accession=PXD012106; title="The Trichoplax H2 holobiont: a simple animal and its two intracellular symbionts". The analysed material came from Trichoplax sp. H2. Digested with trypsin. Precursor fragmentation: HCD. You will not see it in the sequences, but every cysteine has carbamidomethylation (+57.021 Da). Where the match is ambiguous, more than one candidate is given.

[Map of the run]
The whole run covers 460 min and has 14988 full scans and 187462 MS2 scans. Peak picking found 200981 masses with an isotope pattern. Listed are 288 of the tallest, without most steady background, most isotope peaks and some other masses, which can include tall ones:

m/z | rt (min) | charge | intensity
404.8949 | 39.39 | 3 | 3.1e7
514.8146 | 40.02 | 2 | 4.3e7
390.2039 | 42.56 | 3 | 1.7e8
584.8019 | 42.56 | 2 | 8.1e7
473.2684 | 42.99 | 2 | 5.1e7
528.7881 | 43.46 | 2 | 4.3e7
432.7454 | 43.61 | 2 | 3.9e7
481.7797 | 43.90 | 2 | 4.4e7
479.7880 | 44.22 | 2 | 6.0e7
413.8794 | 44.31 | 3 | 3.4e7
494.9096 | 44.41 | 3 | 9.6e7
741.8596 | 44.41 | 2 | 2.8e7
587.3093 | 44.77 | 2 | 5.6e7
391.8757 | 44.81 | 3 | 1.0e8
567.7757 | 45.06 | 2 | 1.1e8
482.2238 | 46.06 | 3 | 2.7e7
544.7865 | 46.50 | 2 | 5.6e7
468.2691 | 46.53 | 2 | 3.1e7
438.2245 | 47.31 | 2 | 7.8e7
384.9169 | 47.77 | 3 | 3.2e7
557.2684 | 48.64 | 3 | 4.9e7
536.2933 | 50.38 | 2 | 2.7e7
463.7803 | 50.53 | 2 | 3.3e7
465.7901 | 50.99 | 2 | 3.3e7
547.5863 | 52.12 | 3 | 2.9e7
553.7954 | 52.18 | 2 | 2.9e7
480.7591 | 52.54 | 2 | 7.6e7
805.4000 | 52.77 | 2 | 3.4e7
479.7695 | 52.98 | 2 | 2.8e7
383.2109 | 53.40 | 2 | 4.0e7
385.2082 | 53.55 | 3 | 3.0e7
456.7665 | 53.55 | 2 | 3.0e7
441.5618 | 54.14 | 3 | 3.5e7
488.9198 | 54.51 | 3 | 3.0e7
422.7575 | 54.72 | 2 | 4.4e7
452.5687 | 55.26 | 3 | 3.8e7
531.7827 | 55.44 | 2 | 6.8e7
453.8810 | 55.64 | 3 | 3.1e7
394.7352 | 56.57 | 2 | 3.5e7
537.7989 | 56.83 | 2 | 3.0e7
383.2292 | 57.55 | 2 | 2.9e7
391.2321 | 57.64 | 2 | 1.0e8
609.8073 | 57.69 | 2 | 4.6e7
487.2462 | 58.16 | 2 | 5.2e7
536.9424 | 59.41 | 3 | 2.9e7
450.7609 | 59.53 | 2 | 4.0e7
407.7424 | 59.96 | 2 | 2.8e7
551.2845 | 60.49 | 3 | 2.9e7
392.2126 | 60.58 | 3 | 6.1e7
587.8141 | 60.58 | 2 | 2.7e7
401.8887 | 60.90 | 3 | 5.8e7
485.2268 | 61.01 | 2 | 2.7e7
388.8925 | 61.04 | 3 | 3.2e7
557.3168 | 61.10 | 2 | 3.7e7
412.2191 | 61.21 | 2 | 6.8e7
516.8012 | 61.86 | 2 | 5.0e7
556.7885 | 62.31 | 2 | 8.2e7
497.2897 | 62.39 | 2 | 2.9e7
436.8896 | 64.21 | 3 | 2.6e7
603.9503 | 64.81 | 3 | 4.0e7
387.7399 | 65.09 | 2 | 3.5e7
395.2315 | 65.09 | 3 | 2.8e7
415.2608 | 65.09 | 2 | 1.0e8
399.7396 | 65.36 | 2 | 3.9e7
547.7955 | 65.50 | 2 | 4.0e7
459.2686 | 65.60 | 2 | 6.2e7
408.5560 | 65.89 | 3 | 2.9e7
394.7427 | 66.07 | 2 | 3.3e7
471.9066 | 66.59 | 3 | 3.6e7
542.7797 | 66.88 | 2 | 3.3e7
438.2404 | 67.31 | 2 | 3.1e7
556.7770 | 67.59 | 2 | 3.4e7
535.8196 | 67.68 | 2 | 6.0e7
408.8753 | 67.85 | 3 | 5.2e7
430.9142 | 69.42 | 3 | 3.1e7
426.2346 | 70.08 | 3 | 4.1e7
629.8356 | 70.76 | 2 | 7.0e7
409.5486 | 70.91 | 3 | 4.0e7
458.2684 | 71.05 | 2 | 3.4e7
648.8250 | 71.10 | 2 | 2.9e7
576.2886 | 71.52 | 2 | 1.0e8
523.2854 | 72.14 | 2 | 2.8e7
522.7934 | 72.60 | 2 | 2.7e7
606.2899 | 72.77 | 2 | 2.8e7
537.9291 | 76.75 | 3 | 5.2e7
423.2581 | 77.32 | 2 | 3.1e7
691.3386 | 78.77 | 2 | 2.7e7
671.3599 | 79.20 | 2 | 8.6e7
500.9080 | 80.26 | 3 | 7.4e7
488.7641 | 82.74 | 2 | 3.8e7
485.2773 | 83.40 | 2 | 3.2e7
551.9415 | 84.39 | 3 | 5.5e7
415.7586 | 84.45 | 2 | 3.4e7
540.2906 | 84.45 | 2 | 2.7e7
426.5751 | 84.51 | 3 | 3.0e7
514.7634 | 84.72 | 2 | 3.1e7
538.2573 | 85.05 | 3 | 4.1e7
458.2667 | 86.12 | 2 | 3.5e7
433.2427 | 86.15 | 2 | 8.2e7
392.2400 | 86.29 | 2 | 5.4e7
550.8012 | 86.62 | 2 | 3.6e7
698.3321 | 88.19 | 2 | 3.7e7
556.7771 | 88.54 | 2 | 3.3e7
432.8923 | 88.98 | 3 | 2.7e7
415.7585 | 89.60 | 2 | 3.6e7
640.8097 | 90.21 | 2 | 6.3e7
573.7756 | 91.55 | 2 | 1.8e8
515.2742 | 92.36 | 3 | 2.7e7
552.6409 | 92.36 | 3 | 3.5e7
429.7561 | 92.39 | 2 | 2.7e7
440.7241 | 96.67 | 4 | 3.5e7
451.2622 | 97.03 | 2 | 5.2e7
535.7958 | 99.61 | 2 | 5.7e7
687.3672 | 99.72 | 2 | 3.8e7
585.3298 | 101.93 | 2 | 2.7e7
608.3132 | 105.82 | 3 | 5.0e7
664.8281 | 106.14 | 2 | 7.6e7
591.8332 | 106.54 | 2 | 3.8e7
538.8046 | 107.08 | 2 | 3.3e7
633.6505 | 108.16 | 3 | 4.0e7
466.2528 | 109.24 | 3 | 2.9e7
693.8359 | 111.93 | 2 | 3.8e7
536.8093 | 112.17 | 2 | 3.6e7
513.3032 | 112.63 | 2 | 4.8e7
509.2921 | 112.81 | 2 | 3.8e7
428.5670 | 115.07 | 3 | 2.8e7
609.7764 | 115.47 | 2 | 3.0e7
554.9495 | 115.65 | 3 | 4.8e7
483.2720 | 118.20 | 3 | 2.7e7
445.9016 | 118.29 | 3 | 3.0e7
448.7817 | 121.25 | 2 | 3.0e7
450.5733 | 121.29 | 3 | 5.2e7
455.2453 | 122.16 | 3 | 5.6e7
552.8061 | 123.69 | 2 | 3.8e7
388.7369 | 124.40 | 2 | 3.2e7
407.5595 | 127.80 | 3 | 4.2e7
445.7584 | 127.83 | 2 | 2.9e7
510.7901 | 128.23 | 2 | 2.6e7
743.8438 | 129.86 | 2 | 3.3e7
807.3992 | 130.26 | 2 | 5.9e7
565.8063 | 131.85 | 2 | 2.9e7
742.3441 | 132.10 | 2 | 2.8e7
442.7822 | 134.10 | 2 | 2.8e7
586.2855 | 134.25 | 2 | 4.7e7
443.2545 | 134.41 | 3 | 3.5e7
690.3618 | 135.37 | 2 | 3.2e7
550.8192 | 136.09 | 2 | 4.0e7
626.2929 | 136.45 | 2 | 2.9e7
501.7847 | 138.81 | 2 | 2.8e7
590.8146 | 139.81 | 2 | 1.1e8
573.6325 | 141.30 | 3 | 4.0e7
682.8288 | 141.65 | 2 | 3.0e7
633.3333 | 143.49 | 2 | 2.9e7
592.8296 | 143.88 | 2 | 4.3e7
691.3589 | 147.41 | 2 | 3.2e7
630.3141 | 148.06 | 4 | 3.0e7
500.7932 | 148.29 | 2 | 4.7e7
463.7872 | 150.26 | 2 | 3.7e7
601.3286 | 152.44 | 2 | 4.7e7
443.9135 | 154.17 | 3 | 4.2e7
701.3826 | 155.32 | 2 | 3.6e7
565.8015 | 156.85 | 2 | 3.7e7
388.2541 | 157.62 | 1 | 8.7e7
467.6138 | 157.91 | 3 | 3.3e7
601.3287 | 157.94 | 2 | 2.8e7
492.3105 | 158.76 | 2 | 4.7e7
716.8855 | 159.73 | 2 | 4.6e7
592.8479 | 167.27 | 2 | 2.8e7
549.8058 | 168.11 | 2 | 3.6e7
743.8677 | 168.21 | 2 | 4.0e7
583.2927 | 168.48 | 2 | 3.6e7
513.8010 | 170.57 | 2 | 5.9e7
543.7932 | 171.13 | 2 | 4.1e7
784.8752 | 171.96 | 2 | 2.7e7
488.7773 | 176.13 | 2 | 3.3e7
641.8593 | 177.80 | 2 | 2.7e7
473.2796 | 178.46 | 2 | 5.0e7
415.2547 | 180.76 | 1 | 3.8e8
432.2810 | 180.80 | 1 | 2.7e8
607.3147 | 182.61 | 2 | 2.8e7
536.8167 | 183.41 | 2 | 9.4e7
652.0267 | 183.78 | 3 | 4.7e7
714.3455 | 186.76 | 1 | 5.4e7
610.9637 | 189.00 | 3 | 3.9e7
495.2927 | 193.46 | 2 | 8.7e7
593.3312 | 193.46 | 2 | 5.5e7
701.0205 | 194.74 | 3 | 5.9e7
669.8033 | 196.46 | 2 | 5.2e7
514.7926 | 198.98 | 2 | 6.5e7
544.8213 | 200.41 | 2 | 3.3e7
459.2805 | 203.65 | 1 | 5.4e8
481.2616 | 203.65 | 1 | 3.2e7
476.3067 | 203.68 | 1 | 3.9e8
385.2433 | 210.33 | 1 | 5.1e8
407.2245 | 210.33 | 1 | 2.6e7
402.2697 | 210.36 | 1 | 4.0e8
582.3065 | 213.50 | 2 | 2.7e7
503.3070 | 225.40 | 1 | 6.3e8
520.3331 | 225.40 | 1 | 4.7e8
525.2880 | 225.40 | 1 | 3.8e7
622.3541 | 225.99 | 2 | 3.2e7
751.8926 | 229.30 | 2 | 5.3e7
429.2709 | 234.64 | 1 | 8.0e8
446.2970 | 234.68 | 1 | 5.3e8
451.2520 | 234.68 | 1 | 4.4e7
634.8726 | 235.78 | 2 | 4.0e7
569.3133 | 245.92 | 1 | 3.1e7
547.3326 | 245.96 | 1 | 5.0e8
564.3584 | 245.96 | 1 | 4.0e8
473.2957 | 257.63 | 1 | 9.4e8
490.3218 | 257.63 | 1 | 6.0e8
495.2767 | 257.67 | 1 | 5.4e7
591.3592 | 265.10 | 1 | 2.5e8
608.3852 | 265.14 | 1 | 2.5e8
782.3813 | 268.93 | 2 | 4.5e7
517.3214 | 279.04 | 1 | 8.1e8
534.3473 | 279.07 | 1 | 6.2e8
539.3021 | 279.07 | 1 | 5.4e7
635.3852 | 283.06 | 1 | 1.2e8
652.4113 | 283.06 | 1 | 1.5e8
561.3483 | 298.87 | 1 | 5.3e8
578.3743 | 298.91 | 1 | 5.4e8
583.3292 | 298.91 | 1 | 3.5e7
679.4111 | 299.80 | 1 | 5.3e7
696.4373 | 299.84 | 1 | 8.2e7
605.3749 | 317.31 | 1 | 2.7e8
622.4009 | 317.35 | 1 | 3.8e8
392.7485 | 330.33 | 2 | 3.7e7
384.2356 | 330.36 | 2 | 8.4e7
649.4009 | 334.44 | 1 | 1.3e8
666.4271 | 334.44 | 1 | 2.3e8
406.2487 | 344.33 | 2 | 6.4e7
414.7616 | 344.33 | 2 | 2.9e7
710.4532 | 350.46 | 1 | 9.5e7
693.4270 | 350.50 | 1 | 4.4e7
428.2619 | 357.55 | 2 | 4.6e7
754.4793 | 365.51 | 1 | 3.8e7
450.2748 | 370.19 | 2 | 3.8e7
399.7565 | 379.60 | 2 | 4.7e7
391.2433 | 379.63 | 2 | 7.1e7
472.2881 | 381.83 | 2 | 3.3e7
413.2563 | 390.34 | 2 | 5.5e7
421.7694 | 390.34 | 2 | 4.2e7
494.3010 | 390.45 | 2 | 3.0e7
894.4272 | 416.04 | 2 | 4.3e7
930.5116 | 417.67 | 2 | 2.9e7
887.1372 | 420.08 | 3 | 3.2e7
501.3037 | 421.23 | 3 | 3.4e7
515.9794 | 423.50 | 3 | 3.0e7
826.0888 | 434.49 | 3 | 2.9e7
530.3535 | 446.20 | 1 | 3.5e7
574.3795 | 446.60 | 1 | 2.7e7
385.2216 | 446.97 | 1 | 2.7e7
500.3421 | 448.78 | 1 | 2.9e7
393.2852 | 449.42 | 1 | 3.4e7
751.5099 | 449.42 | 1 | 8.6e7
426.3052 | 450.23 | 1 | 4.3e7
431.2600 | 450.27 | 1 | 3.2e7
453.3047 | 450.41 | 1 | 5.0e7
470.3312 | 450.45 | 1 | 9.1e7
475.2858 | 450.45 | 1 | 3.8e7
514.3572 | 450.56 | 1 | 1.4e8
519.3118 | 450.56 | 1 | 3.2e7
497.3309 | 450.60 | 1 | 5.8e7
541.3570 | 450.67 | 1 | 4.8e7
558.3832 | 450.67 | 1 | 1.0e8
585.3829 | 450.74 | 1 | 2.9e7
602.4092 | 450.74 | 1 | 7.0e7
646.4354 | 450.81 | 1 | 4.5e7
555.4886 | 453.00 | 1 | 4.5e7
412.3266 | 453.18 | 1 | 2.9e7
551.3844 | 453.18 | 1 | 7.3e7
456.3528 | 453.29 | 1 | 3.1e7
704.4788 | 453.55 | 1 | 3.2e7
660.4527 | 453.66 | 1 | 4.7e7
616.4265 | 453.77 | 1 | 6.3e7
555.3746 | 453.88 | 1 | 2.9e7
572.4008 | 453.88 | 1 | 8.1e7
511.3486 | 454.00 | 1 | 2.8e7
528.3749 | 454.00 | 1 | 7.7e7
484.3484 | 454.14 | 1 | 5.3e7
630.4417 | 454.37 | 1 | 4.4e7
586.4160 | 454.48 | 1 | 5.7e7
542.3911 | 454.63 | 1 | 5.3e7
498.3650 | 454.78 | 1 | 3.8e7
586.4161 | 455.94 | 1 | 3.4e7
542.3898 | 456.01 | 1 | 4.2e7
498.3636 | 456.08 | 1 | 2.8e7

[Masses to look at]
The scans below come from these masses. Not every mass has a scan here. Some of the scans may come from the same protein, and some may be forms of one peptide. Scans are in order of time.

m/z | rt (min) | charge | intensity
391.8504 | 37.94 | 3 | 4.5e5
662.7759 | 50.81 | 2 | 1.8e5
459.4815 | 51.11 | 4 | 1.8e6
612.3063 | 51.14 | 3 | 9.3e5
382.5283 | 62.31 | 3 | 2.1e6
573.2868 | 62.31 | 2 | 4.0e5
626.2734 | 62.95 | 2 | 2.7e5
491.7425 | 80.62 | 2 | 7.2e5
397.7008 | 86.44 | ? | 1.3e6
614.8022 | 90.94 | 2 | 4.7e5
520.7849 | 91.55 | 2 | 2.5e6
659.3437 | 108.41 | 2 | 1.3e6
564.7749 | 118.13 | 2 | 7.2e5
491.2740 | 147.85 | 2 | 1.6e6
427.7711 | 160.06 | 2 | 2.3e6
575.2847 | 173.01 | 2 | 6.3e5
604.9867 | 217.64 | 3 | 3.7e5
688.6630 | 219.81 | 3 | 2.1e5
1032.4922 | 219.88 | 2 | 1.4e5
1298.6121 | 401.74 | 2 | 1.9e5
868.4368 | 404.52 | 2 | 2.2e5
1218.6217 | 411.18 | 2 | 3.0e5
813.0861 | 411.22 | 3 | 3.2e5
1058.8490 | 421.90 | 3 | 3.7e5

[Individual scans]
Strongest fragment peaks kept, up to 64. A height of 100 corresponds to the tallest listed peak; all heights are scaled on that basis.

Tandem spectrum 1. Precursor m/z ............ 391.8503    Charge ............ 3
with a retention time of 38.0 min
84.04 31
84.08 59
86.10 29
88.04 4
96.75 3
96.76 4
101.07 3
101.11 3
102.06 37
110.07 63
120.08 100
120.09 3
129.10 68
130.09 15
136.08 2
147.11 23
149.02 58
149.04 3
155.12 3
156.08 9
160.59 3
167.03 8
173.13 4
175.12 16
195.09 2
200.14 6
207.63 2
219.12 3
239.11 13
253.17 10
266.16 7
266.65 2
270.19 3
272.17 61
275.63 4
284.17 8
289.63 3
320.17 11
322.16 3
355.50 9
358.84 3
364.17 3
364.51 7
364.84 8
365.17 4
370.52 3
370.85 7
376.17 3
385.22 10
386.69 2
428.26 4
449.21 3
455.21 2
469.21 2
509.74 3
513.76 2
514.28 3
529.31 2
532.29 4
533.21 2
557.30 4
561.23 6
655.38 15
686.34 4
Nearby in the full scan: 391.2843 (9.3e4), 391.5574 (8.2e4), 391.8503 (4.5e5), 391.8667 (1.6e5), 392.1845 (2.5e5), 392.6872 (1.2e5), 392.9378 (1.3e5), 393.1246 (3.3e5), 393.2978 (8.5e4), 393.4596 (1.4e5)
Candidate peptides:
* M[Oxidation]VHEEFTHK | medium, 70%
Peak annotations: 84.04 [imm. E-H2O]; 84.08 [imm. K-NH3]; 101.11 [imm. K]; 102.06 [imm. E]; 110.07 [imm. H]; 120.08 [imm. F]; 129.10 [y(1)-H2O]; 130.09 [y(1)-NH3]; 147.11 [y(1)]; 219.12 [a(2)]; 266.16 [y(2)-H2O]; 266.65 [y(4)(2+)]; 284.17 [y(2)]; 320.17 [b(3)-CH4SO]; 322.16 [y(5)-H2O(2+)]; 370.52 [precursor-CH4SO(3+)]; 385.22 [y(3)]; 386.69 [y(6)-H2O(2+)]; 449.21 [b(4)-CH4SO]; 455.21 [y(7)-H2O(2+)]; 513.76 [y(8)(2+)]; 514.28 [y(4)-H2O]; 532.29 [y(4)]

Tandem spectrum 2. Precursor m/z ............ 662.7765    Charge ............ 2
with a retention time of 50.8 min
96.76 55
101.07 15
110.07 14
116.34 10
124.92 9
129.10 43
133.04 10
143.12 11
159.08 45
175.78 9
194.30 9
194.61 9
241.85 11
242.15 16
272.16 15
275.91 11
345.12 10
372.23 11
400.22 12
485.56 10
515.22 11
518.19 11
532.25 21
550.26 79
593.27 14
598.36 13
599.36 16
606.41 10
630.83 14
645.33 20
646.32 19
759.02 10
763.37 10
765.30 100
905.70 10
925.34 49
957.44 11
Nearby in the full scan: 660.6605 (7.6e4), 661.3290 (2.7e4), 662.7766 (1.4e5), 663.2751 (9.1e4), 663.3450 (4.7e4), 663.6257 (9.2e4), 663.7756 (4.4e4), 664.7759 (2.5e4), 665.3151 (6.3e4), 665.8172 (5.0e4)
Candidate peptides:
* TGLQCPSCNCK | fairly high, 90%
Peak annotations: 101.07 [imm. Q]; 129.10 [y(1)-H2O]; 133.04 [imm. C(cam)]; 159.08 [b(2)]; 272.16 [b(3)]; 345.12 [internal CPS]; 400.22 [b(4)]; 518.19 [y(8)-H2O(2+)]; 765.30 [y(6)]; 925.34 [y(7)]

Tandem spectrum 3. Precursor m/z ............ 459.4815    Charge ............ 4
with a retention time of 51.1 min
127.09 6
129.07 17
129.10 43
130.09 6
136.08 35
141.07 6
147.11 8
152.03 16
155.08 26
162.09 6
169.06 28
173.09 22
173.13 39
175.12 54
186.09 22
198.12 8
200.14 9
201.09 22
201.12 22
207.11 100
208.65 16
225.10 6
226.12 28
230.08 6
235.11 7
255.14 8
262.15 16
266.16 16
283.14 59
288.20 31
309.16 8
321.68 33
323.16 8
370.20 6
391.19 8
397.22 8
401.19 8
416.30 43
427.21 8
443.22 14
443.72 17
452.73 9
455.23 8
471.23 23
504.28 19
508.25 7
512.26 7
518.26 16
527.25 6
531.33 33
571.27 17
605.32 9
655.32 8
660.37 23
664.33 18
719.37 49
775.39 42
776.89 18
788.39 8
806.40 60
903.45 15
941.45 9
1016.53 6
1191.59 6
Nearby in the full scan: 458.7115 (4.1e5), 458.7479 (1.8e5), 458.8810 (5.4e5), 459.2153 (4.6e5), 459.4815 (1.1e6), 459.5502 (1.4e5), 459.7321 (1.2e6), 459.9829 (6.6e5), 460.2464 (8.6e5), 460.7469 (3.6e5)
Candidate peptides:
* PGQPQHSSLQDEDKIR | high, 99%
Peak annotations: 127.09 [a(2)]; 155.08 [b(2)]; 175.12 [y(1)]; 186.09 [internal GQ]; 198.12 [internal QP-CO]; 200.14 [y(3)-NH3(2+)]; 208.65 [y(3)(2+)]; 225.10 [internal HS]; 226.12 [internal QP]; 255.14 [a(3)]; 266.16 [y(4)(2+)]; 283.14 [b(3)]; 288.20 [y(2)]; 321.68 [y(5)-H2O(2+)]; 323.16 [b(6)(2+)]; 401.19 [b(8)-H2O(2+)]; 416.30 [y(3)]; 443.22 [y(11)(3+)]; 443.72 [y(7)-NH3(2+)]; 455.23 [precursor-NH3(4+)]; 508.25 [b(5)]; 518.26 [y(13)(3+)]; 531.33 [y(4)]; 655.32 [y(11)-H2O(2+)]; 660.37 [y(5)]; 664.33 [y(11)(2+)]; 719.37 [y(12)-H2O(2+)]; 775.39 [y(6)]; 776.89 [y(13)(2+)]; 903.45 [y(7)]; 1016.53 [y(8)]
Probable co-eluting peptide: ISNTLESR, 2+, precursor 460.25. Ions: 201.12 [b(2)]; 262.15 [y(2)]; 391.19 [y(3)]; 504.28 [y(4)]; 605.32 [y(5)]; 806.40 [y(7)]

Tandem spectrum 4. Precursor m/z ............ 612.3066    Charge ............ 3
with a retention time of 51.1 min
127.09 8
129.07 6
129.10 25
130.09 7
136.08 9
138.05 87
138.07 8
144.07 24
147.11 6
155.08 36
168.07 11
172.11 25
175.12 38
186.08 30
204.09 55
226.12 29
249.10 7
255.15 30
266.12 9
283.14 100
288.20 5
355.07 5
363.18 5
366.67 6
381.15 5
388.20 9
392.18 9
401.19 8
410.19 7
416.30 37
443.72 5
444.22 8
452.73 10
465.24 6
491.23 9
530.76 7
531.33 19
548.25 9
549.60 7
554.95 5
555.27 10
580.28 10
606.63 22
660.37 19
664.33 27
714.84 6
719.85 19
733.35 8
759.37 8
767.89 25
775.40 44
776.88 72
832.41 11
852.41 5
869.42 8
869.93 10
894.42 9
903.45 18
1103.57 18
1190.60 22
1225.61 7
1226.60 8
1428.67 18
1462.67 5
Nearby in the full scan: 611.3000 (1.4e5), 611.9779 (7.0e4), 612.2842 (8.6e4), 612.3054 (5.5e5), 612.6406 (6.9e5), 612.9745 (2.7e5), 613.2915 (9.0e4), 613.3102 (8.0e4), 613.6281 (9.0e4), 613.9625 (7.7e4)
Same neutral mass as scan 3, in a different charge state and at about the same time. The peaks in common include scan 3's y(2), y(3), y(4), y(5), y(6), y(7), y(11)(2+) and y(13)(2+).
Candidate peptides:
* PGQPQHSSLQDEDKIR | high, 99%
Peak annotations: 127.09 [a(2)]; 155.08 [b(2)]; 175.12 [y(1)]; 226.12 [internal QP]; 255.15 [a(3)]; 266.12 [internal QH]; 283.14 [b(3)]; 288.20 [y(2)]; 363.18 [internal PQH]; 366.67 [b(7)(2+)]; 388.20 [y(6)(2+)]; 401.19 [b(8)-H2O(2+)]; 410.19 [b(8)(2+)]; 416.30 [y(3)]; 443.72 [y(7)-NH3(2+)]; 491.23 [b(5)-NH3]; 530.76 [b(10)(2+)]; 531.33 [y(4)]; 606.63 [precursor-NH3(3+)]; 660.37 [y(5)]; 664.33 [y(11)(2+)]; 719.85 [y(12)-NH3(2+)]; 767.89 [y(13)-H2O(2+)]; 775.40 [y(6)]; 776.88 [y(13)(2+)]; 832.41 [y(14)-NH3(2+)]; 869.42 [y(15)(2+)]; 903.45 [y(7)]; 1103.57 [y(9)]; 1190.60 [y(10)]

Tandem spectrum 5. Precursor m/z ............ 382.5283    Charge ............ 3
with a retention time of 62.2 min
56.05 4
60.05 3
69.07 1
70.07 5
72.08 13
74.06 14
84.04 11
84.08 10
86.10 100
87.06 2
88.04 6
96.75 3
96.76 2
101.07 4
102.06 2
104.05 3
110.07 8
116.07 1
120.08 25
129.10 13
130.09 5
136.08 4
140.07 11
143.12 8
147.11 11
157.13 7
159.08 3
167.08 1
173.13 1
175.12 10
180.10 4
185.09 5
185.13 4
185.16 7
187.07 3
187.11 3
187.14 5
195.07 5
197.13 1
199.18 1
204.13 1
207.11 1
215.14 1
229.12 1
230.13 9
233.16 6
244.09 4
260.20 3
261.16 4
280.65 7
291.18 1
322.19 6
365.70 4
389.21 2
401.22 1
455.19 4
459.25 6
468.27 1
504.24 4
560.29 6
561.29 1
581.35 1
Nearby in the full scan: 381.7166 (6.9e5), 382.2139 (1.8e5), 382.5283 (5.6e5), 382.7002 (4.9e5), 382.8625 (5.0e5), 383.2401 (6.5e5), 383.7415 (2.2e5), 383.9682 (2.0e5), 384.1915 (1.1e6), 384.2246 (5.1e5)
Candidate peptides:
* QTDAGITHFR | high, 99%
Peak annotations: 74.06 [imm. T]; 84.04 [imm. Q-NH3]; 86.10 [imm. L/I]; 88.04 [imm. D]; 101.07 [a(1)]; 110.07 [imm. H]; 120.08 [imm. F]; 159.08 [internal DA-CO]; 175.12 [y(1)]; 187.07 [internal DA]; 187.14 [internal IT-CO]; 197.13 [internal IT-H2O]; 215.14 [internal IT]; 230.13 [y(3)(2+)]; 244.09 [internal DAG]; 280.65 [y(4)(2+)]; 322.19 [y(2)]; 365.70 [y(6)(2+)]; 401.22 [y(7)(2+)]; 455.19 [b(5)-H2O]; 459.25 [y(3)]; 560.29 [y(4)]

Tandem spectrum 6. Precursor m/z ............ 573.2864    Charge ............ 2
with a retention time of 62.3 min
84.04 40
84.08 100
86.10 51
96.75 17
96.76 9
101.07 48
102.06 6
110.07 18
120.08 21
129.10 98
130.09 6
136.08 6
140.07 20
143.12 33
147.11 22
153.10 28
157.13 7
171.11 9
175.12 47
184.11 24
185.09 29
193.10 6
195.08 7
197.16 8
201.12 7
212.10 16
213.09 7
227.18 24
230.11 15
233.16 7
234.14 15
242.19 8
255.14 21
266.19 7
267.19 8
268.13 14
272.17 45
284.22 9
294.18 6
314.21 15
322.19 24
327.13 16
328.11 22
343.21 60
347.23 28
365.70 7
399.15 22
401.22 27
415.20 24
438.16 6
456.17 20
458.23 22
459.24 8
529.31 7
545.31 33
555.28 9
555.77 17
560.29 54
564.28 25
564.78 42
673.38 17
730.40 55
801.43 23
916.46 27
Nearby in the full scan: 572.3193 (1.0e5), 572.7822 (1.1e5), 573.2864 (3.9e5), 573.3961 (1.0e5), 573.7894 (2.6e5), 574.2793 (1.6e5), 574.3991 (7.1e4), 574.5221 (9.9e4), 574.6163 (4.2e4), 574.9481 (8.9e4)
The same neutral mass as scan 5, in a different charge state and at about the same time. The peaks in common include that scan's y(1), y(2), y(3), y(4), y(6)(2+) and y(7)(2+).
Candidate peptides:
* QTDAGITHFR | high, 99%
Peak annotations: 84.04 [imm. Q-NH3]; 86.10 [imm. L/I]; 101.07 [a(1)]; 110.07 [imm. H]; 120.08 [imm. F]; 143.12 [internal GI-CO]; 171.11 [internal GI]; 175.12 [y(1)]; 212.10 [b(2)-H2O]; 213.09 [b(2)-NH3]; 230.11 [b(2)]; 322.19 [y(2)]; 327.13 [b(3)-H2O]; 328.11 [b(3)-NH3]; 365.70 [y(6)(2+)]; 399.15 [b(4)-NH3]; 401.22 [y(7)(2+)]; 456.17 [b(5)-NH3]; 459.24 [y(3)]; 560.29 [y(4)]; 564.28 [precursor-H2O(2+)]; 564.78 [precursor-NH3(2+)]; 673.38 [y(5)]; 730.40 [y(6)]; 801.43 [y(7)]; 916.46 [y(8)]

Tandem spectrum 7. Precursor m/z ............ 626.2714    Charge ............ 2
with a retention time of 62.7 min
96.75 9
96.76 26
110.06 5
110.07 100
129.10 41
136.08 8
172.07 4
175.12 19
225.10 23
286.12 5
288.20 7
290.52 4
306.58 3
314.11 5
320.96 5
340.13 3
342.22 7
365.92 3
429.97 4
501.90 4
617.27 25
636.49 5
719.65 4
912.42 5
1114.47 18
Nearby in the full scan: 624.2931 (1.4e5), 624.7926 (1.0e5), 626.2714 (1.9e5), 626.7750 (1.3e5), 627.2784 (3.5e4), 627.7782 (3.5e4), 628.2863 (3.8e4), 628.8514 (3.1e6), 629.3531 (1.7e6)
Candidate peptides:
* HSDSMNYELR | fairly high, 90%
Peak annotations: 110.07 [imm. H]; 136.08 [imm. Y]; 175.12 [y(1)]; 225.10 [b(2)]; 288.20 [y(2)]; 340.13 [b(3)]; 617.27 [precursor-H2O(2+)]; 912.42 [y(7)]; 1114.47 [y(9)]

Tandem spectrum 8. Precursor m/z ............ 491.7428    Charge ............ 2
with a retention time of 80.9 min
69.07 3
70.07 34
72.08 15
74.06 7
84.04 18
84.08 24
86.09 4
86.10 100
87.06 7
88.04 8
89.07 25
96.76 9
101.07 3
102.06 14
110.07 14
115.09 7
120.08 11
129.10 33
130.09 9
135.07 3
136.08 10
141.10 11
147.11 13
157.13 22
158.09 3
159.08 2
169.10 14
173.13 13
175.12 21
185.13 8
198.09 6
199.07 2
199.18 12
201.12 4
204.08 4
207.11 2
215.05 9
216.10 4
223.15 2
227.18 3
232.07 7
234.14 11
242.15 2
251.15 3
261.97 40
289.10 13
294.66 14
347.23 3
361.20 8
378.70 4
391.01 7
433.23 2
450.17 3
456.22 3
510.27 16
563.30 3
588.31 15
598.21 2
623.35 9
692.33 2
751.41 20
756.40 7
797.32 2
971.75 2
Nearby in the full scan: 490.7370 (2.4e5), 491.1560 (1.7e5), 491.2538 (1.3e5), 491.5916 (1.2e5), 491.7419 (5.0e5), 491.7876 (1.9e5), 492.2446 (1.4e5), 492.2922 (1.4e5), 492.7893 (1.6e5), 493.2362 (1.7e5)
Candidate peptides:
* ACGAIFTSR | high, 99%
Peak annotations: 74.06 [imm. T]; 86.10 [imm. L/I]; 120.08 [imm. F]; 158.09 [y(1)-NH3]; 175.12 [y(1)]; 204.08 [a(2)]; 232.07 [b(2)]; 242.15 [internal GAI]; 289.10 [b(3)]; 456.22 [y(8)(2+)]; 510.27 [y(4)]; 623.35 [y(5)]; 751.41 [y(7)]

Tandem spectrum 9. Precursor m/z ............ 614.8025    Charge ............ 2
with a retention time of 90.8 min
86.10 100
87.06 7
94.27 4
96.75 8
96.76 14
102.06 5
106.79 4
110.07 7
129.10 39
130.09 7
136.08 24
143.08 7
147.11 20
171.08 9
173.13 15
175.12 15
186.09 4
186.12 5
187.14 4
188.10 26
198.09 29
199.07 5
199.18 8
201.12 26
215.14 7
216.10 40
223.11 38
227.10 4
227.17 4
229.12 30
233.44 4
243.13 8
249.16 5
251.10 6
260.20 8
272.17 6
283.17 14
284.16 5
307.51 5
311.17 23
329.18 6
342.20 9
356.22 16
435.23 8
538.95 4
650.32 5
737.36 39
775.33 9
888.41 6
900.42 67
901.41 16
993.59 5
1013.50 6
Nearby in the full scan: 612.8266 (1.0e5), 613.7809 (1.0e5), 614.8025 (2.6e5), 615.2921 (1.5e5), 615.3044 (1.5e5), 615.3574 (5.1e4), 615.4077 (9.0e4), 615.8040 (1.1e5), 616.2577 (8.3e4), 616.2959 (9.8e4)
Candidate peptides:
* NTIYSTNYPR | high, 99%
Peak annotations: 86.10 [imm. L/I]; 87.06 [a(1)]; 136.08 [imm. Y]; 175.12 [y(1)]; 187.14 [internal TI-CO]; 188.10 [a(2)]; 198.09 [b(2)-H2O]; 199.07 [b(2)-NH3]; 215.14 [internal TI]; 216.10 [b(2)]; 223.11 [internal YS-CO]; 251.10 [internal YS]; 272.17 [y(2)]; 311.17 [b(3)-H2O]; 329.18 [b(3)]; 435.23 [y(3)]; 650.32 [y(5)]; 737.36 [y(6)]; 900.42 [y(7)]; 1013.50 [y(8)]

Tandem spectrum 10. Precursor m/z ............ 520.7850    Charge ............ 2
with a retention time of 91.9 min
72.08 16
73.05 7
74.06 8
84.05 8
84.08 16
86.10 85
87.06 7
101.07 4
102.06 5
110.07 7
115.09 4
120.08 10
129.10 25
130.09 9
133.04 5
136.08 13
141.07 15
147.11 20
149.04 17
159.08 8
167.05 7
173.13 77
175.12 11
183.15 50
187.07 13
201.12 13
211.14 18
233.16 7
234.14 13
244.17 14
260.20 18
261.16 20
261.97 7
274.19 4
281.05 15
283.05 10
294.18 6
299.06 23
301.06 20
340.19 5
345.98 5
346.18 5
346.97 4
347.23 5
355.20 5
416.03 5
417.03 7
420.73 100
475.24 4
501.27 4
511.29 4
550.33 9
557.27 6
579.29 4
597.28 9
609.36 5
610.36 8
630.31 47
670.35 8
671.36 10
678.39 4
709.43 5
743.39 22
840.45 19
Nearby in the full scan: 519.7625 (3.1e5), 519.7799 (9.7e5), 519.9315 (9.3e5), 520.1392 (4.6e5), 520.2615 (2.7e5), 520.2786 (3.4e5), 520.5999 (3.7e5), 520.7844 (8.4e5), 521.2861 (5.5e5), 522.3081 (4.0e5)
Candidate peptides:
* SLPIEEQPK | high, 99%
Peak annotations: 84.05 [imm. E-H2O]; 84.08 [imm. K-NH3]; 86.10 [imm. L/I]; 101.07 [imm. Q]; 102.06 [imm. E]; 129.10 [y(1)-H2O]; 130.09 [y(1)-NH3]; 147.11 [y(1)]; 173.13 [a(2)]; 183.15 [internal LP-CO]; 201.12 [b(2)]; 211.14 [internal LP]; 244.17 [y(2)]; 340.19 [internal PIE]; 355.20 [y(3)-NH3]; 420.73 [y(7)(2+)]; 501.27 [y(4)]; 630.31 [y(5)]; 743.39 [y(6)]; 840.45 [y(7)]

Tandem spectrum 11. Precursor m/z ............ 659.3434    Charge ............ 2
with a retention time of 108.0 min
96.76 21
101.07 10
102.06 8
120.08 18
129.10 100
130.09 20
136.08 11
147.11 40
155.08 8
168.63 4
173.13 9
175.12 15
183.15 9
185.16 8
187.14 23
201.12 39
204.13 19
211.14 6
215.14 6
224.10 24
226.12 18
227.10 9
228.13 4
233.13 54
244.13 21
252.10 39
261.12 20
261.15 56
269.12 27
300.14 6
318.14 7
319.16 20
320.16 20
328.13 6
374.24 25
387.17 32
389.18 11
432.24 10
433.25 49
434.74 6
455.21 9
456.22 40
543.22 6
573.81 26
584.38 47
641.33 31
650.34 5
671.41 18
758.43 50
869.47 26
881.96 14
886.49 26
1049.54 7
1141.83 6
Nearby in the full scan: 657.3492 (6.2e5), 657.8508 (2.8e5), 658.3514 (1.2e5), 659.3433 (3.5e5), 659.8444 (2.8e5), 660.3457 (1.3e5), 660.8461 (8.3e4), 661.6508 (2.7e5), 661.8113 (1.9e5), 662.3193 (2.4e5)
Candidate peptides:
* NGPYQSSPLLNK | high, 99%
Peak annotations: 101.07 [imm. Q]; 129.10 [y(1)-H2O]; 130.09 [y(1)-NH3]; 136.08 [imm. Y]; 147.11 [y(1)]; 244.13 [y(2)-NH3]; 252.10 [b(3)-NH3]; 261.15 [y(2)]; 269.12 [b(3)]; 318.14 [internal GPY]; 374.24 [y(3)]; 389.18 [internal PYQ]; 434.74 [y(8)-H2O(2+)]; 543.22 [b(5)-NH3]; 573.81 [y(10)(2+)]; 584.38 [y(5)]; 650.34 [precursor-H2O(2+)]; 671.41 [y(6)]; 758.43 [y(7)]; 869.47 [y(8)-NH3]; 886.49 [y(8)]

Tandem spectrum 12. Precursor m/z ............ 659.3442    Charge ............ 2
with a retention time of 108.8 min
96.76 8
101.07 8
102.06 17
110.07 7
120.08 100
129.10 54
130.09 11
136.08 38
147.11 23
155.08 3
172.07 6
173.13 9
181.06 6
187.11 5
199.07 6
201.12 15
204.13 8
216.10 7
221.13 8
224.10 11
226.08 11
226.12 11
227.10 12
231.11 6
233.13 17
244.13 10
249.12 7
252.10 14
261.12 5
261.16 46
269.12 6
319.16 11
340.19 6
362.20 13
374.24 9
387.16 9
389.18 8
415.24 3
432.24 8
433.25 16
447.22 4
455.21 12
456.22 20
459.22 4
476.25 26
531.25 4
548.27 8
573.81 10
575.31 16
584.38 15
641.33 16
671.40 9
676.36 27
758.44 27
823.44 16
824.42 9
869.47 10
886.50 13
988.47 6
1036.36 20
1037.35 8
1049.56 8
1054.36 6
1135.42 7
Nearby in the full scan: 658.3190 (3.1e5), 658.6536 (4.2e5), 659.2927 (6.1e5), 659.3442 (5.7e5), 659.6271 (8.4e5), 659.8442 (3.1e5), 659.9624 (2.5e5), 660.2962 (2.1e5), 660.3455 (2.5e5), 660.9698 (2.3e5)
The same precursor as scan 11. Recurring here: scan 11's y(1), y(2), y(3), y(5), y(6), y(7), y(8) and y(10)(2+).
Candidate peptides:
* NGPYQSSPLLNK | high, 99%
Peak annotations: 101.07 [imm. Q]; 129.10 [y(1)-H2O]; 130.09 [y(1)-NH3]; 136.08 [imm. Y]; 147.11 [y(1)]; 172.07 [b(2)]; 244.13 [y(2)-NH3]; 252.10 [b(3)-NH3]; 261.16 [y(2)]; 269.12 [b(3)]; 374.24 [y(3)]; 389.18 [internal PYQ]; 573.81 [y(10)(2+)]; 584.38 [y(5)]; 671.40 [y(6)]; 758.44 [y(7)]; 869.47 [y(8)-NH3]; 886.50 [y(8)]; 1049.56 [y(9)]

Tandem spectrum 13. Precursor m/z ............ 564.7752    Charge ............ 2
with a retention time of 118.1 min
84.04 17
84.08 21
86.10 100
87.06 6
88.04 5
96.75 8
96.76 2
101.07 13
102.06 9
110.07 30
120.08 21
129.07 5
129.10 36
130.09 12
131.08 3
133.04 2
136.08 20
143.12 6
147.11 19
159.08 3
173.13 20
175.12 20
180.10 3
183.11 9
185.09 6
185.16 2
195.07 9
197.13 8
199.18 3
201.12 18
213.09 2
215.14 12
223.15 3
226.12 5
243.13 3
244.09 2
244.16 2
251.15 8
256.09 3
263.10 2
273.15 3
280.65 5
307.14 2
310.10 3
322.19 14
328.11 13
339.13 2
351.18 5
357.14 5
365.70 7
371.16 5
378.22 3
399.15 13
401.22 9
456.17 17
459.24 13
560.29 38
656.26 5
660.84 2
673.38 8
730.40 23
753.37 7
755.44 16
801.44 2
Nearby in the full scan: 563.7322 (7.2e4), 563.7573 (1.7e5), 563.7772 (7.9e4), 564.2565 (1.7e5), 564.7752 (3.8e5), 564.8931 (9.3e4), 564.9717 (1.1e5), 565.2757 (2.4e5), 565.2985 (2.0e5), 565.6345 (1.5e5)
Compared with scan 6, this peptide measures about 17.02 Da lighter. Shared peaks include that scan's y(2), y(3), y(4), y(5), y(6), y(6)(2+), y(7) and y(7)(2+). Shifted by that mass: scan 6's b(2) to 213.09.
Candidate peptides:
* [Gln->pyro-Glu]-QTDAGITHFR | high, 99%
Peak annotations: 84.04 [a(1)]; 86.10 [imm. L/I]; 88.04 [imm. D]; 101.07 [imm. Q]; 110.07 [imm. H]; 120.08 [imm. F]; 129.07 [internal AG]; 175.12 [y(1)]; 185.09 [a(2)]; 195.07 [b(2)-H2O]; 197.13 [internal IT-H2O]; 213.09 [b(2)]; 215.14 [internal IT]; 244.09 [internal DAG]; 310.10 [b(3)-H2O]; 322.19 [y(2)]; 328.11 [b(3)]; 365.70 [y(6)(2+)]; 371.16 [a(4)]; 399.15 [b(4)]; 401.22 [y(7)(2+)]; 456.17 [b(5)]; 459.24 [y(3)]; 560.29 [y(4)]; 673.38 [y(5)]; 730.40 [y(6)]; 801.44 [y(7)]

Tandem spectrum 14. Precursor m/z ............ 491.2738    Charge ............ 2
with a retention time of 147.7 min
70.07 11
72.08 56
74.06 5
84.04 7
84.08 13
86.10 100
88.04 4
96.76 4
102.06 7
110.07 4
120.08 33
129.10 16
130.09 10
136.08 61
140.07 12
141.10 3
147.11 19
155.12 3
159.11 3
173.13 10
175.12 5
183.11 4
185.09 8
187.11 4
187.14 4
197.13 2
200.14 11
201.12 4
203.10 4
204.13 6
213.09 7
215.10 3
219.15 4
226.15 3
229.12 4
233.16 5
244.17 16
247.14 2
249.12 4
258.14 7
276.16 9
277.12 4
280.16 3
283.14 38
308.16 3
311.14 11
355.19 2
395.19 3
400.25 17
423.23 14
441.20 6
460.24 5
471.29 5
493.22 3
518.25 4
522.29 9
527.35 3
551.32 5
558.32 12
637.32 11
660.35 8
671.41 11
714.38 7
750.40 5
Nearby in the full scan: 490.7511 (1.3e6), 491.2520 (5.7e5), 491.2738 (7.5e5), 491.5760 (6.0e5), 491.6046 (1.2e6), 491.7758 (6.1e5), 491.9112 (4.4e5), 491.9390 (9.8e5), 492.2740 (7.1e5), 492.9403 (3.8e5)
Candidate peptides:
* YFISAPVGK | high, 99%
Peak annotations: 70.07 [imm. P]; 72.08 [imm. V]; 84.08 [imm. K-NH3]; 86.10 [imm. L/I]; 120.08 [imm. F]; 129.10 [y(1)-H2O]; 130.09 [y(1)-NH3]; 136.08 [imm. Y]; 147.11 [y(1)]; 173.13 [internal IS-CO]; 183.11 [internal IS-H2O]; 187.11 [y(2)-NH3]; 197.13 [internal PV]; 201.12 [internal IS]; 204.13 [y(2)]; 283.14 [a(2)]; 311.14 [b(2)]; 355.19 [internal SAPV]; 400.25 [y(4)]; 471.29 [y(5)]; 558.32 [y(6)]; 671.41 [y(7)]

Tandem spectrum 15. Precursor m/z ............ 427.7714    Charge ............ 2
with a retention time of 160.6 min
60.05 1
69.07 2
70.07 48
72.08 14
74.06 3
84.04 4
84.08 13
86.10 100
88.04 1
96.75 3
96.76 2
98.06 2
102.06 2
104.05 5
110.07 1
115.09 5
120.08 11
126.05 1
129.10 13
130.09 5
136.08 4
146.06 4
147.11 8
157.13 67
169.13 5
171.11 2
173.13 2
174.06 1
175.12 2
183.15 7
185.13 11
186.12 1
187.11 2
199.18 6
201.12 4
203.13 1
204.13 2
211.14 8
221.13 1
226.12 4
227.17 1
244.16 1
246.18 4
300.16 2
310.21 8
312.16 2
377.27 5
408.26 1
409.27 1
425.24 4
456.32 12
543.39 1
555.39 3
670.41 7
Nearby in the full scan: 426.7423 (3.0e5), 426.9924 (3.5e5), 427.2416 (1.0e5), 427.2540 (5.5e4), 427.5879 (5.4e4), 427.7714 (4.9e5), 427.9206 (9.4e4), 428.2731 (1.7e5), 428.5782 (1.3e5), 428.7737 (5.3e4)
Candidate peptides:
* AIDVPLVK | high, 99%
Peak annotations: 70.07 [imm. P]; 72.08 [imm. V]; 84.08 [imm. K-NH3]; 86.10 [imm. L/I]; 88.04 [imm. D]; 129.10 [y(1)-H2O]; 130.09 [y(1)-NH3]; 147.11 [y(1)]; 157.13 [a(2)]; 183.15 [internal PL-CO]; 185.13 [b(2)]; 211.14 [internal PL]; 246.18 [y(2)]; 300.16 [b(3)]; 310.21 [internal VPL]; 312.16 [internal DVP]; 425.24 [internal IDVP]; 456.32 [y(4)]; 555.39 [y(5)]; 670.41 [y(6)]

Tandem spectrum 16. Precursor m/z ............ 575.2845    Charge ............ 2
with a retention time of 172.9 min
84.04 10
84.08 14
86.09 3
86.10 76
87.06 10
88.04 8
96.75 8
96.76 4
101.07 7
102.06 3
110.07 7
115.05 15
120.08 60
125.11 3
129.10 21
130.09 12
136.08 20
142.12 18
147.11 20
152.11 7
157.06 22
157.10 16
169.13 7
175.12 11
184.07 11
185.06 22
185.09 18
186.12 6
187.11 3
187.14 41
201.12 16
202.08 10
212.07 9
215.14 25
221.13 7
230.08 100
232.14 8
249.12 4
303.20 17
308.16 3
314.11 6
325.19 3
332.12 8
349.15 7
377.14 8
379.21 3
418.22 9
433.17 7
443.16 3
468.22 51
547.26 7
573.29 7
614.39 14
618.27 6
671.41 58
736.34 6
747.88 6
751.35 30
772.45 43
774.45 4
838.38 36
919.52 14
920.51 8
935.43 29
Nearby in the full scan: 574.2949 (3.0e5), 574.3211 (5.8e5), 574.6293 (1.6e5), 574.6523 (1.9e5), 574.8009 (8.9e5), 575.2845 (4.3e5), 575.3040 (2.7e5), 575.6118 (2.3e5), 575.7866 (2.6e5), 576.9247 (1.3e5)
Candidate peptides:
* LTPSGFEWGR | fairly high, 90%
Peak annotations: 84.04 [imm. E-H2O]; 86.10 [imm. L/I]; 102.06 [imm. E]; 120.08 [imm. F]; 175.12 [y(1)]; 187.14 [a(2)]; 215.14 [b(2)]; 232.14 [y(2)]; 418.22 [y(3)]; 468.22 [y(8)(2+)]; 547.26 [y(4)]; 751.35 [y(6)]; 838.38 [y(7)]; 935.43 [y(8)]

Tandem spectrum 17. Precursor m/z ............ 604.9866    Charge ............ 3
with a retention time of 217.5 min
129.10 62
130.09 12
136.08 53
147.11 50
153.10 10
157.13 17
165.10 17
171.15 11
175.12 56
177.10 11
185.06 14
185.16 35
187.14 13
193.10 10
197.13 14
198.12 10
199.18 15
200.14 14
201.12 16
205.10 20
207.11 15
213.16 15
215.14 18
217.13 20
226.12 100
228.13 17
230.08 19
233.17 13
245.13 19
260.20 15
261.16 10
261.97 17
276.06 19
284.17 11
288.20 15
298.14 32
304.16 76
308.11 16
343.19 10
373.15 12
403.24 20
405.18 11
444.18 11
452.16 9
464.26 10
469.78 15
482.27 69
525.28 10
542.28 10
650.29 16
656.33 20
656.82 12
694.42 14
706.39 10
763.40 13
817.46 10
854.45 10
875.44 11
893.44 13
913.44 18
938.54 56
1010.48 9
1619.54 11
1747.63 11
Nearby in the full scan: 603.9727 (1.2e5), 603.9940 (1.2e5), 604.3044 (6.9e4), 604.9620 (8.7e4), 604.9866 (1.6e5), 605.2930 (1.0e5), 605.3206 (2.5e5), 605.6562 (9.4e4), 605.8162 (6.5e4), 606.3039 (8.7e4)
Candidate peptides:
* FCGSVVPQPFLVPTHK | high, 99%
Peak annotations: 129.10 [y(1)-H2O]; 130.09 [y(1)-NH3]; 147.11 [y(1)]; 284.17 [y(2)]; 308.11 [b(2)]; 343.19 [internal GSVV]; 452.16 [b(4)]; 464.26 [y(4)-H2O]; 469.78 [y(8)(2+)]; 482.27 [y(4)]; 650.29 [b(6)]; 694.42 [y(6)]; 938.54 [y(8)]

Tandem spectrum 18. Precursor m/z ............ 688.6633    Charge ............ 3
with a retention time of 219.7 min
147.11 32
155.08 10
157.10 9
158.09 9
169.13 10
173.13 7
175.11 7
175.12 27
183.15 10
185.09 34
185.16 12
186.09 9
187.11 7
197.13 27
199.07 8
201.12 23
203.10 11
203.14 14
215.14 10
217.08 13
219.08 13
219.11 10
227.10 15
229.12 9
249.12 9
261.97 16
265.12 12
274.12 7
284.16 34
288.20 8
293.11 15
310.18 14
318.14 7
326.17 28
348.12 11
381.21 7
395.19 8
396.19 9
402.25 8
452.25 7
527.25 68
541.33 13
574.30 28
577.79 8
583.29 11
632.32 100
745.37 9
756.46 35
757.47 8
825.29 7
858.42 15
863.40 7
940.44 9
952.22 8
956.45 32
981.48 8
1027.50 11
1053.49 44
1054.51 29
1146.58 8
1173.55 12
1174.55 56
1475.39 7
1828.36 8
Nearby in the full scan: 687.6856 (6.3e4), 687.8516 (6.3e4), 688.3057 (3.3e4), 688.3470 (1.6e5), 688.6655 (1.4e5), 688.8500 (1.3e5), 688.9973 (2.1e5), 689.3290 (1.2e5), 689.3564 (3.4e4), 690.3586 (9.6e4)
Candidate peptides:
* TTVITCSFTPGSCSLAAYK | fairly high, 90%
Peak annotations: 147.11 [y(1)]; 175.11 [a(2)]; 185.09 [b(2)-H2O]; 203.10 [b(2)]; 284.16 [b(3)-H2O]; 310.18 [y(2)]; 381.21 [y(3)]; 452.25 [y(4)]; 527.25 [y(10)(2+)]; 956.45 [y(9)]; 1053.49 [y(10)]

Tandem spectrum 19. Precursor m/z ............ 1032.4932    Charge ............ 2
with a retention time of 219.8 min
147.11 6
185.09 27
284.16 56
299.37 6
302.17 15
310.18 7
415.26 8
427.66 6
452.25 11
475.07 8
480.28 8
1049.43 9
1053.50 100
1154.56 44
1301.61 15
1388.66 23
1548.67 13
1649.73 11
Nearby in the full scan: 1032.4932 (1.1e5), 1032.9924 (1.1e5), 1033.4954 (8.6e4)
Same neutral mass as scan 18, in a different charge state and at about the same time. Recurring here: scan 18's y(1), y(2), y(4) and y(10).
Candidate peptides:
* TTVITCSFTPGSCSLAAYK | high, 99%
Peak annotations: 147.11 [y(1)]; 185.09 [b(2)-H2O]; 284.16 [b(3)-H2O]; 302.17 [b(3)]; 310.18 [y(2)]; 415.26 [b(4)]; 452.25 [y(4)]; 1053.50 [y(10)]; 1154.56 [y(11)]; 1301.61 [y(12)]; 1388.66 [y(13)]; 1548.67 [y(14)]; 1649.73 [y(15)]

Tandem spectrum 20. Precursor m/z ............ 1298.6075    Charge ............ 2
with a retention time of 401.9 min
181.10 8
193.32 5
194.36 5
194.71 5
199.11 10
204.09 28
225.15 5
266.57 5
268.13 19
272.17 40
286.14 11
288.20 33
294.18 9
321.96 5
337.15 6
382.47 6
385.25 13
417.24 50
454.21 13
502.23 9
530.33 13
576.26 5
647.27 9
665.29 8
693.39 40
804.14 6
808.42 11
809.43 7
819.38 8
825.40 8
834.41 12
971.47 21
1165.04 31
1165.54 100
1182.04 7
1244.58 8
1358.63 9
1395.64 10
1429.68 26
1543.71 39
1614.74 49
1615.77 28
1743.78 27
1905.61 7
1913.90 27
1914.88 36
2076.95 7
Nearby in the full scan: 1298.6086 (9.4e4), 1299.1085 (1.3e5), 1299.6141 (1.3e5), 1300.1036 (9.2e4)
Candidate peptides:
* FSPTSYGLEANANCIYDYIELR | high, 99%
Peak annotations: 181.10 [internal PT-H2O]; 199.11 [internal PT]; 268.13 [internal SPT-H2O]; 286.14 [internal SPT]; 288.20 [y(2)]; 417.24 [y(3)]; 502.23 [b(5)-H2O]; 530.33 [y(4)]; 665.29 [b(6)-H2O]; 693.39 [y(5)]; 808.42 [y(6)]; 971.47 [y(7)]; 1244.58 [y(9)]; 1358.63 [y(10)]; 1429.68 [y(11)]; 1543.71 [y(12)]; 1614.74 [y(13)]; 1743.78 [y(14)]; 1913.90 [y(16)]; 2076.95 [y(17)]

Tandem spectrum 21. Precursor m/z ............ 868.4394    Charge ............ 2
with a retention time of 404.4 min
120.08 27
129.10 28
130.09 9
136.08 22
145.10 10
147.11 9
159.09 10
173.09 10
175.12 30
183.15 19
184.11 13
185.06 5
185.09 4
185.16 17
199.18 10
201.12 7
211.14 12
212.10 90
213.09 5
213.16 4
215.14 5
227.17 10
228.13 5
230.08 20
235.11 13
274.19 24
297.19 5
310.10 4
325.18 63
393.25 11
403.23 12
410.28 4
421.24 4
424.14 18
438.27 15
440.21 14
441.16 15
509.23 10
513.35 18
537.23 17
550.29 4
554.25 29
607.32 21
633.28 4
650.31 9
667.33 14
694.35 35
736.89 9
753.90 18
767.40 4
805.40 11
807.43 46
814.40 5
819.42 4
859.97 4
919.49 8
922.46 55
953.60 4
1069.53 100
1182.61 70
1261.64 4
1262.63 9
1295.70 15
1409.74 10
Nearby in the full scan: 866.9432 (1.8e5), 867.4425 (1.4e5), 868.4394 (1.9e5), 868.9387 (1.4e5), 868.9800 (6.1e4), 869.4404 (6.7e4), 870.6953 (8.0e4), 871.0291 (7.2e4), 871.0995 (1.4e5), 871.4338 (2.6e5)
Candidate peptides:
* DNPNLLFDLSGFEVR | high, 99%
Peak annotations: 120.08 [imm. F]; 175.12 [y(1)]; 184.11 [internal NP-CO]; 199.18 [internal LL-CO]; 201.12 [internal LS]; 212.10 [internal NP]; 227.17 [internal LL]; 228.13 [internal NL]; 230.08 [b(2)]; 274.19 [y(2)]; 310.10 [b(3)-NH3]; 325.18 [internal PNL]; 403.23 [y(3)]; 424.14 [b(4)-NH3]; 438.27 [internal PNLL]; 441.16 [b(4)]; 537.23 [b(5)-NH3]; 550.29 [y(4)]; 554.25 [b(5)]; 607.32 [y(5)]; 650.31 [b(6)-NH3]; 667.33 [b(6)]; 694.35 [y(6)]; 753.90 [y(13)(2+)]; 807.43 [y(7)]; 814.40 [b(7)]; 922.46 [y(8)]; 1069.53 [y(9)]; 1182.61 [y(10)]; 1295.70 [y(11)]; 1409.74 [y(12)]

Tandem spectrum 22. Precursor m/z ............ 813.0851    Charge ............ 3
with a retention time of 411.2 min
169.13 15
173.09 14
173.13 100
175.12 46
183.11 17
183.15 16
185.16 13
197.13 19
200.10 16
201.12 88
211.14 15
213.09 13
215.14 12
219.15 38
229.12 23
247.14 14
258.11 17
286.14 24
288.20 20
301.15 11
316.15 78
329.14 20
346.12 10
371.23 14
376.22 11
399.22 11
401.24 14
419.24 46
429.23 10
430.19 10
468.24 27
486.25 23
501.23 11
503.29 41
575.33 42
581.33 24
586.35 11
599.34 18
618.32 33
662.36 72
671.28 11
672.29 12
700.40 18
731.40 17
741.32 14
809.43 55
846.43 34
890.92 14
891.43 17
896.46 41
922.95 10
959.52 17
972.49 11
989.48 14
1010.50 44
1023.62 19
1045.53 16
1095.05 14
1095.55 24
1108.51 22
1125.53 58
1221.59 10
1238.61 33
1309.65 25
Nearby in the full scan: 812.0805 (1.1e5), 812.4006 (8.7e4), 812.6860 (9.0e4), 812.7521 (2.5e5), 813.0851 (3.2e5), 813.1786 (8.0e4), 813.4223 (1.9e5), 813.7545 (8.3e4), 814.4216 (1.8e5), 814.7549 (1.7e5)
Candidate peptides:
* TEDPDLPAFYFDPLINPITQK via the M+3 peak | medium, 65%
Peak annotations: 213.09 [b(2)-H2O]; 346.12 [b(3)]; 376.22 [y(3)]; 586.35 [y(5)]; 671.28 [b(6)]; 672.29 [b(6) isotope]; 700.40 [y(6)]; 1023.62 [y(9)]

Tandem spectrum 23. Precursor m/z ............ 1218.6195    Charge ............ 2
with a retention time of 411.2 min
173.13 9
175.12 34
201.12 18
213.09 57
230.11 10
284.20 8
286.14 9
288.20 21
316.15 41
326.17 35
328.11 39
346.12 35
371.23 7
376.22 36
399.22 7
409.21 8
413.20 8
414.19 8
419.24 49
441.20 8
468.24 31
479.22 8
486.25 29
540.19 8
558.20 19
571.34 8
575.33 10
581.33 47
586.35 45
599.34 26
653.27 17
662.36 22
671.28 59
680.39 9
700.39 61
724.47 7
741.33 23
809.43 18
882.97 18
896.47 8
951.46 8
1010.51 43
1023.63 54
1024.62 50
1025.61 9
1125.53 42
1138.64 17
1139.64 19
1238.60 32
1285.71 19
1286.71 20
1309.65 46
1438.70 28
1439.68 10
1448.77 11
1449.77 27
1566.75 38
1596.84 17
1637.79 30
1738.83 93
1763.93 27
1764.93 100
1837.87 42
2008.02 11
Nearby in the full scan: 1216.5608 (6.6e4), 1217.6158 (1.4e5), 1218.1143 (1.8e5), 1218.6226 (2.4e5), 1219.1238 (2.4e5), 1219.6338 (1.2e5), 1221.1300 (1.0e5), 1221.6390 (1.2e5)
Candidate peptides:
* TEDPDLPAFYFDPLINPITQK via the M+2 peak | high, 99%
Peak annotations: 213.09 [b(2)-H2O]; 326.17 [internal PDL]; 328.11 [b(3)-H2O]; 346.12 [b(3)]; 376.22 [y(3)]; 441.20 [internal DPDL]; 479.22 [internal PAFY]; 540.19 [b(5)-H2O]; 558.20 [b(5)]; 586.35 [y(5)]; 653.27 [b(6)-H2O]; 671.28 [b(6)]; 700.39 [y(6)]; 1138.64 [y(10)]; 1139.64 [y(10) isotope]; 1285.71 [y(11)]; 1286.71 [y(11) isotope]; 1448.77 [y(12)]; 1449.77 [y(12) isotope]; 1763.93 [y(15)]; 1764.93 [y(15) isotope]

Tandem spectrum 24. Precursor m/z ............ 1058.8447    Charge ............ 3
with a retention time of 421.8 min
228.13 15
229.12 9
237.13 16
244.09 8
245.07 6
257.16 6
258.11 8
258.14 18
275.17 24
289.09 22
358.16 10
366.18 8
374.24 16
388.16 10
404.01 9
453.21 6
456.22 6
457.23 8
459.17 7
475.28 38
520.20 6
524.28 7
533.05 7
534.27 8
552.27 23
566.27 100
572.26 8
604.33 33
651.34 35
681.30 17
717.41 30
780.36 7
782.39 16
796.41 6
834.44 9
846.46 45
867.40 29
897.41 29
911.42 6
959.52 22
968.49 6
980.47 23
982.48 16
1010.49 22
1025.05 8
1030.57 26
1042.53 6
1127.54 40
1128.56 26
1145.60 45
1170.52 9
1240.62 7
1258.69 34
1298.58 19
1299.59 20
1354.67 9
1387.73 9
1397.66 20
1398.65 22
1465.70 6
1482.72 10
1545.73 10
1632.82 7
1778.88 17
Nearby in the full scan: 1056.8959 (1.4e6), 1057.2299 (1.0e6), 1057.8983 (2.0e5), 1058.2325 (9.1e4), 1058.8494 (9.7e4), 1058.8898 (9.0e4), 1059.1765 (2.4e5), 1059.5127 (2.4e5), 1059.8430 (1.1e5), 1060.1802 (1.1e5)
Candidate peptides:
* VHESVVMDLCQVFDQELDALEIETVQK | high, 99%
Peak annotations: 228.13 [internal QV]; 229.12 [internal DL]; 237.13 [b(2)]; 244.09 [internal DQ]; 257.16 [y(2)-H2O]; 258.11 [internal QE]; 258.14 [y(2)-NH3]; 275.17 [y(2)]; 289.09 [internal CQ]; 358.16 [internal ELD]; 366.18 [b(3)]; 374.24 [y(3)]; 388.16 [internal CQV]; 453.21 [b(4)]; 475.28 [y(4)]; 520.20 [internal FDQE]; 524.28 [a(5)]; 534.27 [b(5)-H2O]; 552.27 [b(5)]; 604.33 [y(5)]; 651.34 [b(6)]; 717.41 [y(6)]; 782.39 [b(7)]; 846.46 [y(7)]; 897.41 [b(8)]; 1010.49 [b(9)]; 1030.57 [y(9)]; 1128.56 [y(10)-NH3]; 1145.60 [y(10)]; 1170.52 [b(10)]; 1258.69 [y(11)]; 1298.58 [b(11)]; 1299.59 [b(11) isotope]; 1387.73 [y(12)]; 1397.66 [b(12)]; 1398.65 [b(12) isotope]

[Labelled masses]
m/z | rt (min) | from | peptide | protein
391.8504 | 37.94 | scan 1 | M[Oxidation]VHEEFTHK (uncertain) | Pre-mRNA-processing-splicing factor 8 (B3S4I7), if the peptide is right
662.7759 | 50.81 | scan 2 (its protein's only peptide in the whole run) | TGLQCPSCNCK | RBR-type E3 ubiquitin transferase (B3RJ02) (rests on one peptide)
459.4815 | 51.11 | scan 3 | PGQPQHSSLQDEDKIR | Pre-mRNA-processing-splicing factor 8 (B3S4I7)
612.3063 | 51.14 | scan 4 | PGQPQHSSLQDEDKIR | Pre-mRNA-processing-splicing factor 8 (B3S4I7)
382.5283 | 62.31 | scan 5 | QTDAGITHFR | Pre-mRNA-processing-splicing factor 8 (B3S4I7)
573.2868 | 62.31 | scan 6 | QTDAGITHFR | Pre-mRNA-processing-splicing factor 8 (B3S4I7)
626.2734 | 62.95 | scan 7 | HSDSMNYELR | Pre-mRNA-processing-splicing factor 8 (B3S4I7)
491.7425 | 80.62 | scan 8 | ACGAIFTSR | Cubilin (B3RPJ1)
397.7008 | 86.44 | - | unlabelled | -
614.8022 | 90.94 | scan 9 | NTIYSTNYPR | Cubilin (B3RPJ1)
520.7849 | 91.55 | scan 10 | SLPIEEQPK | Pre-mRNA-processing-splicing factor 8 (B3S4I7)
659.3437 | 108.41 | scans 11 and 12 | NGPYQSSPLLNK | Cubilin (B3RPJ1)
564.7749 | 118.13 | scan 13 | [Gln->pyro-Glu]-QTDAGITHFR | Pre-mRNA-processing-splicing factor 8 (B3S4I7)
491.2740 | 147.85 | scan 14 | YFISAPVGK | Cubilin (B3RPJ1)
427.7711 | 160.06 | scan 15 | AIDVPLVK | Pre-mRNA-processing-splicing factor 8 (B3S4I7)
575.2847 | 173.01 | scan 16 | LTPSGFEWGR | Pre-mRNA-processing-splicing factor 8 (B3S4I7)
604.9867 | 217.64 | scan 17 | FCGSVVPQPFLVPTHK | Cubilin (B3RPJ1)
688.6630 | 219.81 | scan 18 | TTVITCSFTPGSCSLAAYK | Pre-mRNA-processing-splicing factor 8 (B3S4I7)
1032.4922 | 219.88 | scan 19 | TTVITCSFTPGSCSLAAYK | Pre-mRNA-processing-splicing factor 8 (B3S4I7)
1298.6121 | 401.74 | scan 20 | FSPTSYGLEANANCIYDYIELR | Cubilin (B3RPJ1)
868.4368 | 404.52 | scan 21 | DNPNLLFDLSGFEVR | Pre-mRNA-processing-splicing factor 8 (B3S4I7)
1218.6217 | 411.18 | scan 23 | TEDPDLPAFYFDPLINPITQK via the M+2 peak | Pre-mRNA-processing-splicing factor 8 (B3S4I7)
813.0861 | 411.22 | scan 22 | TEDPDLPAFYFDPLINPITQK via the M+3 peak (uncertain) | Pre-mRNA-processing-splicing factor 8 (B3S4I7), if the peptide is right
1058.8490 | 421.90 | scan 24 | VHESVVMDLCQVFDQELDALEIETVQK | Pre-mRNA-processing-splicing factor 8 (B3S4I7)

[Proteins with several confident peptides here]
- Scans 3, 4, 5, 6, 7, 10, 13, 15, 16, 18, 19, 21, 23 and 24: 10 peptides of Pre-mRNA-processing-splicing factor 8 (TRIADDRAFT_59099, B3S4I7, Trichoplax adhaerens). These scans cover residues 2-17, 327-347, 403-410, 1163-1177, 1314-1323, 1554-1580, 1820-1828, 2180-2208 and 2257-2266 of its 2304 residues. Scans 1 and 22 may belong here too.
- Scans 8, 9, 11, 12, 14, 17 and 20: 6 peptides of Cubilin (TRIADDRAFT_53561, B3RPJ1, Trichoplax adhaerens). These scans cover residues 2777-2785, 2787-2796, 2852-2867, 2933-2954, 3153-3164 and 3236-3244 of its 3339 residues.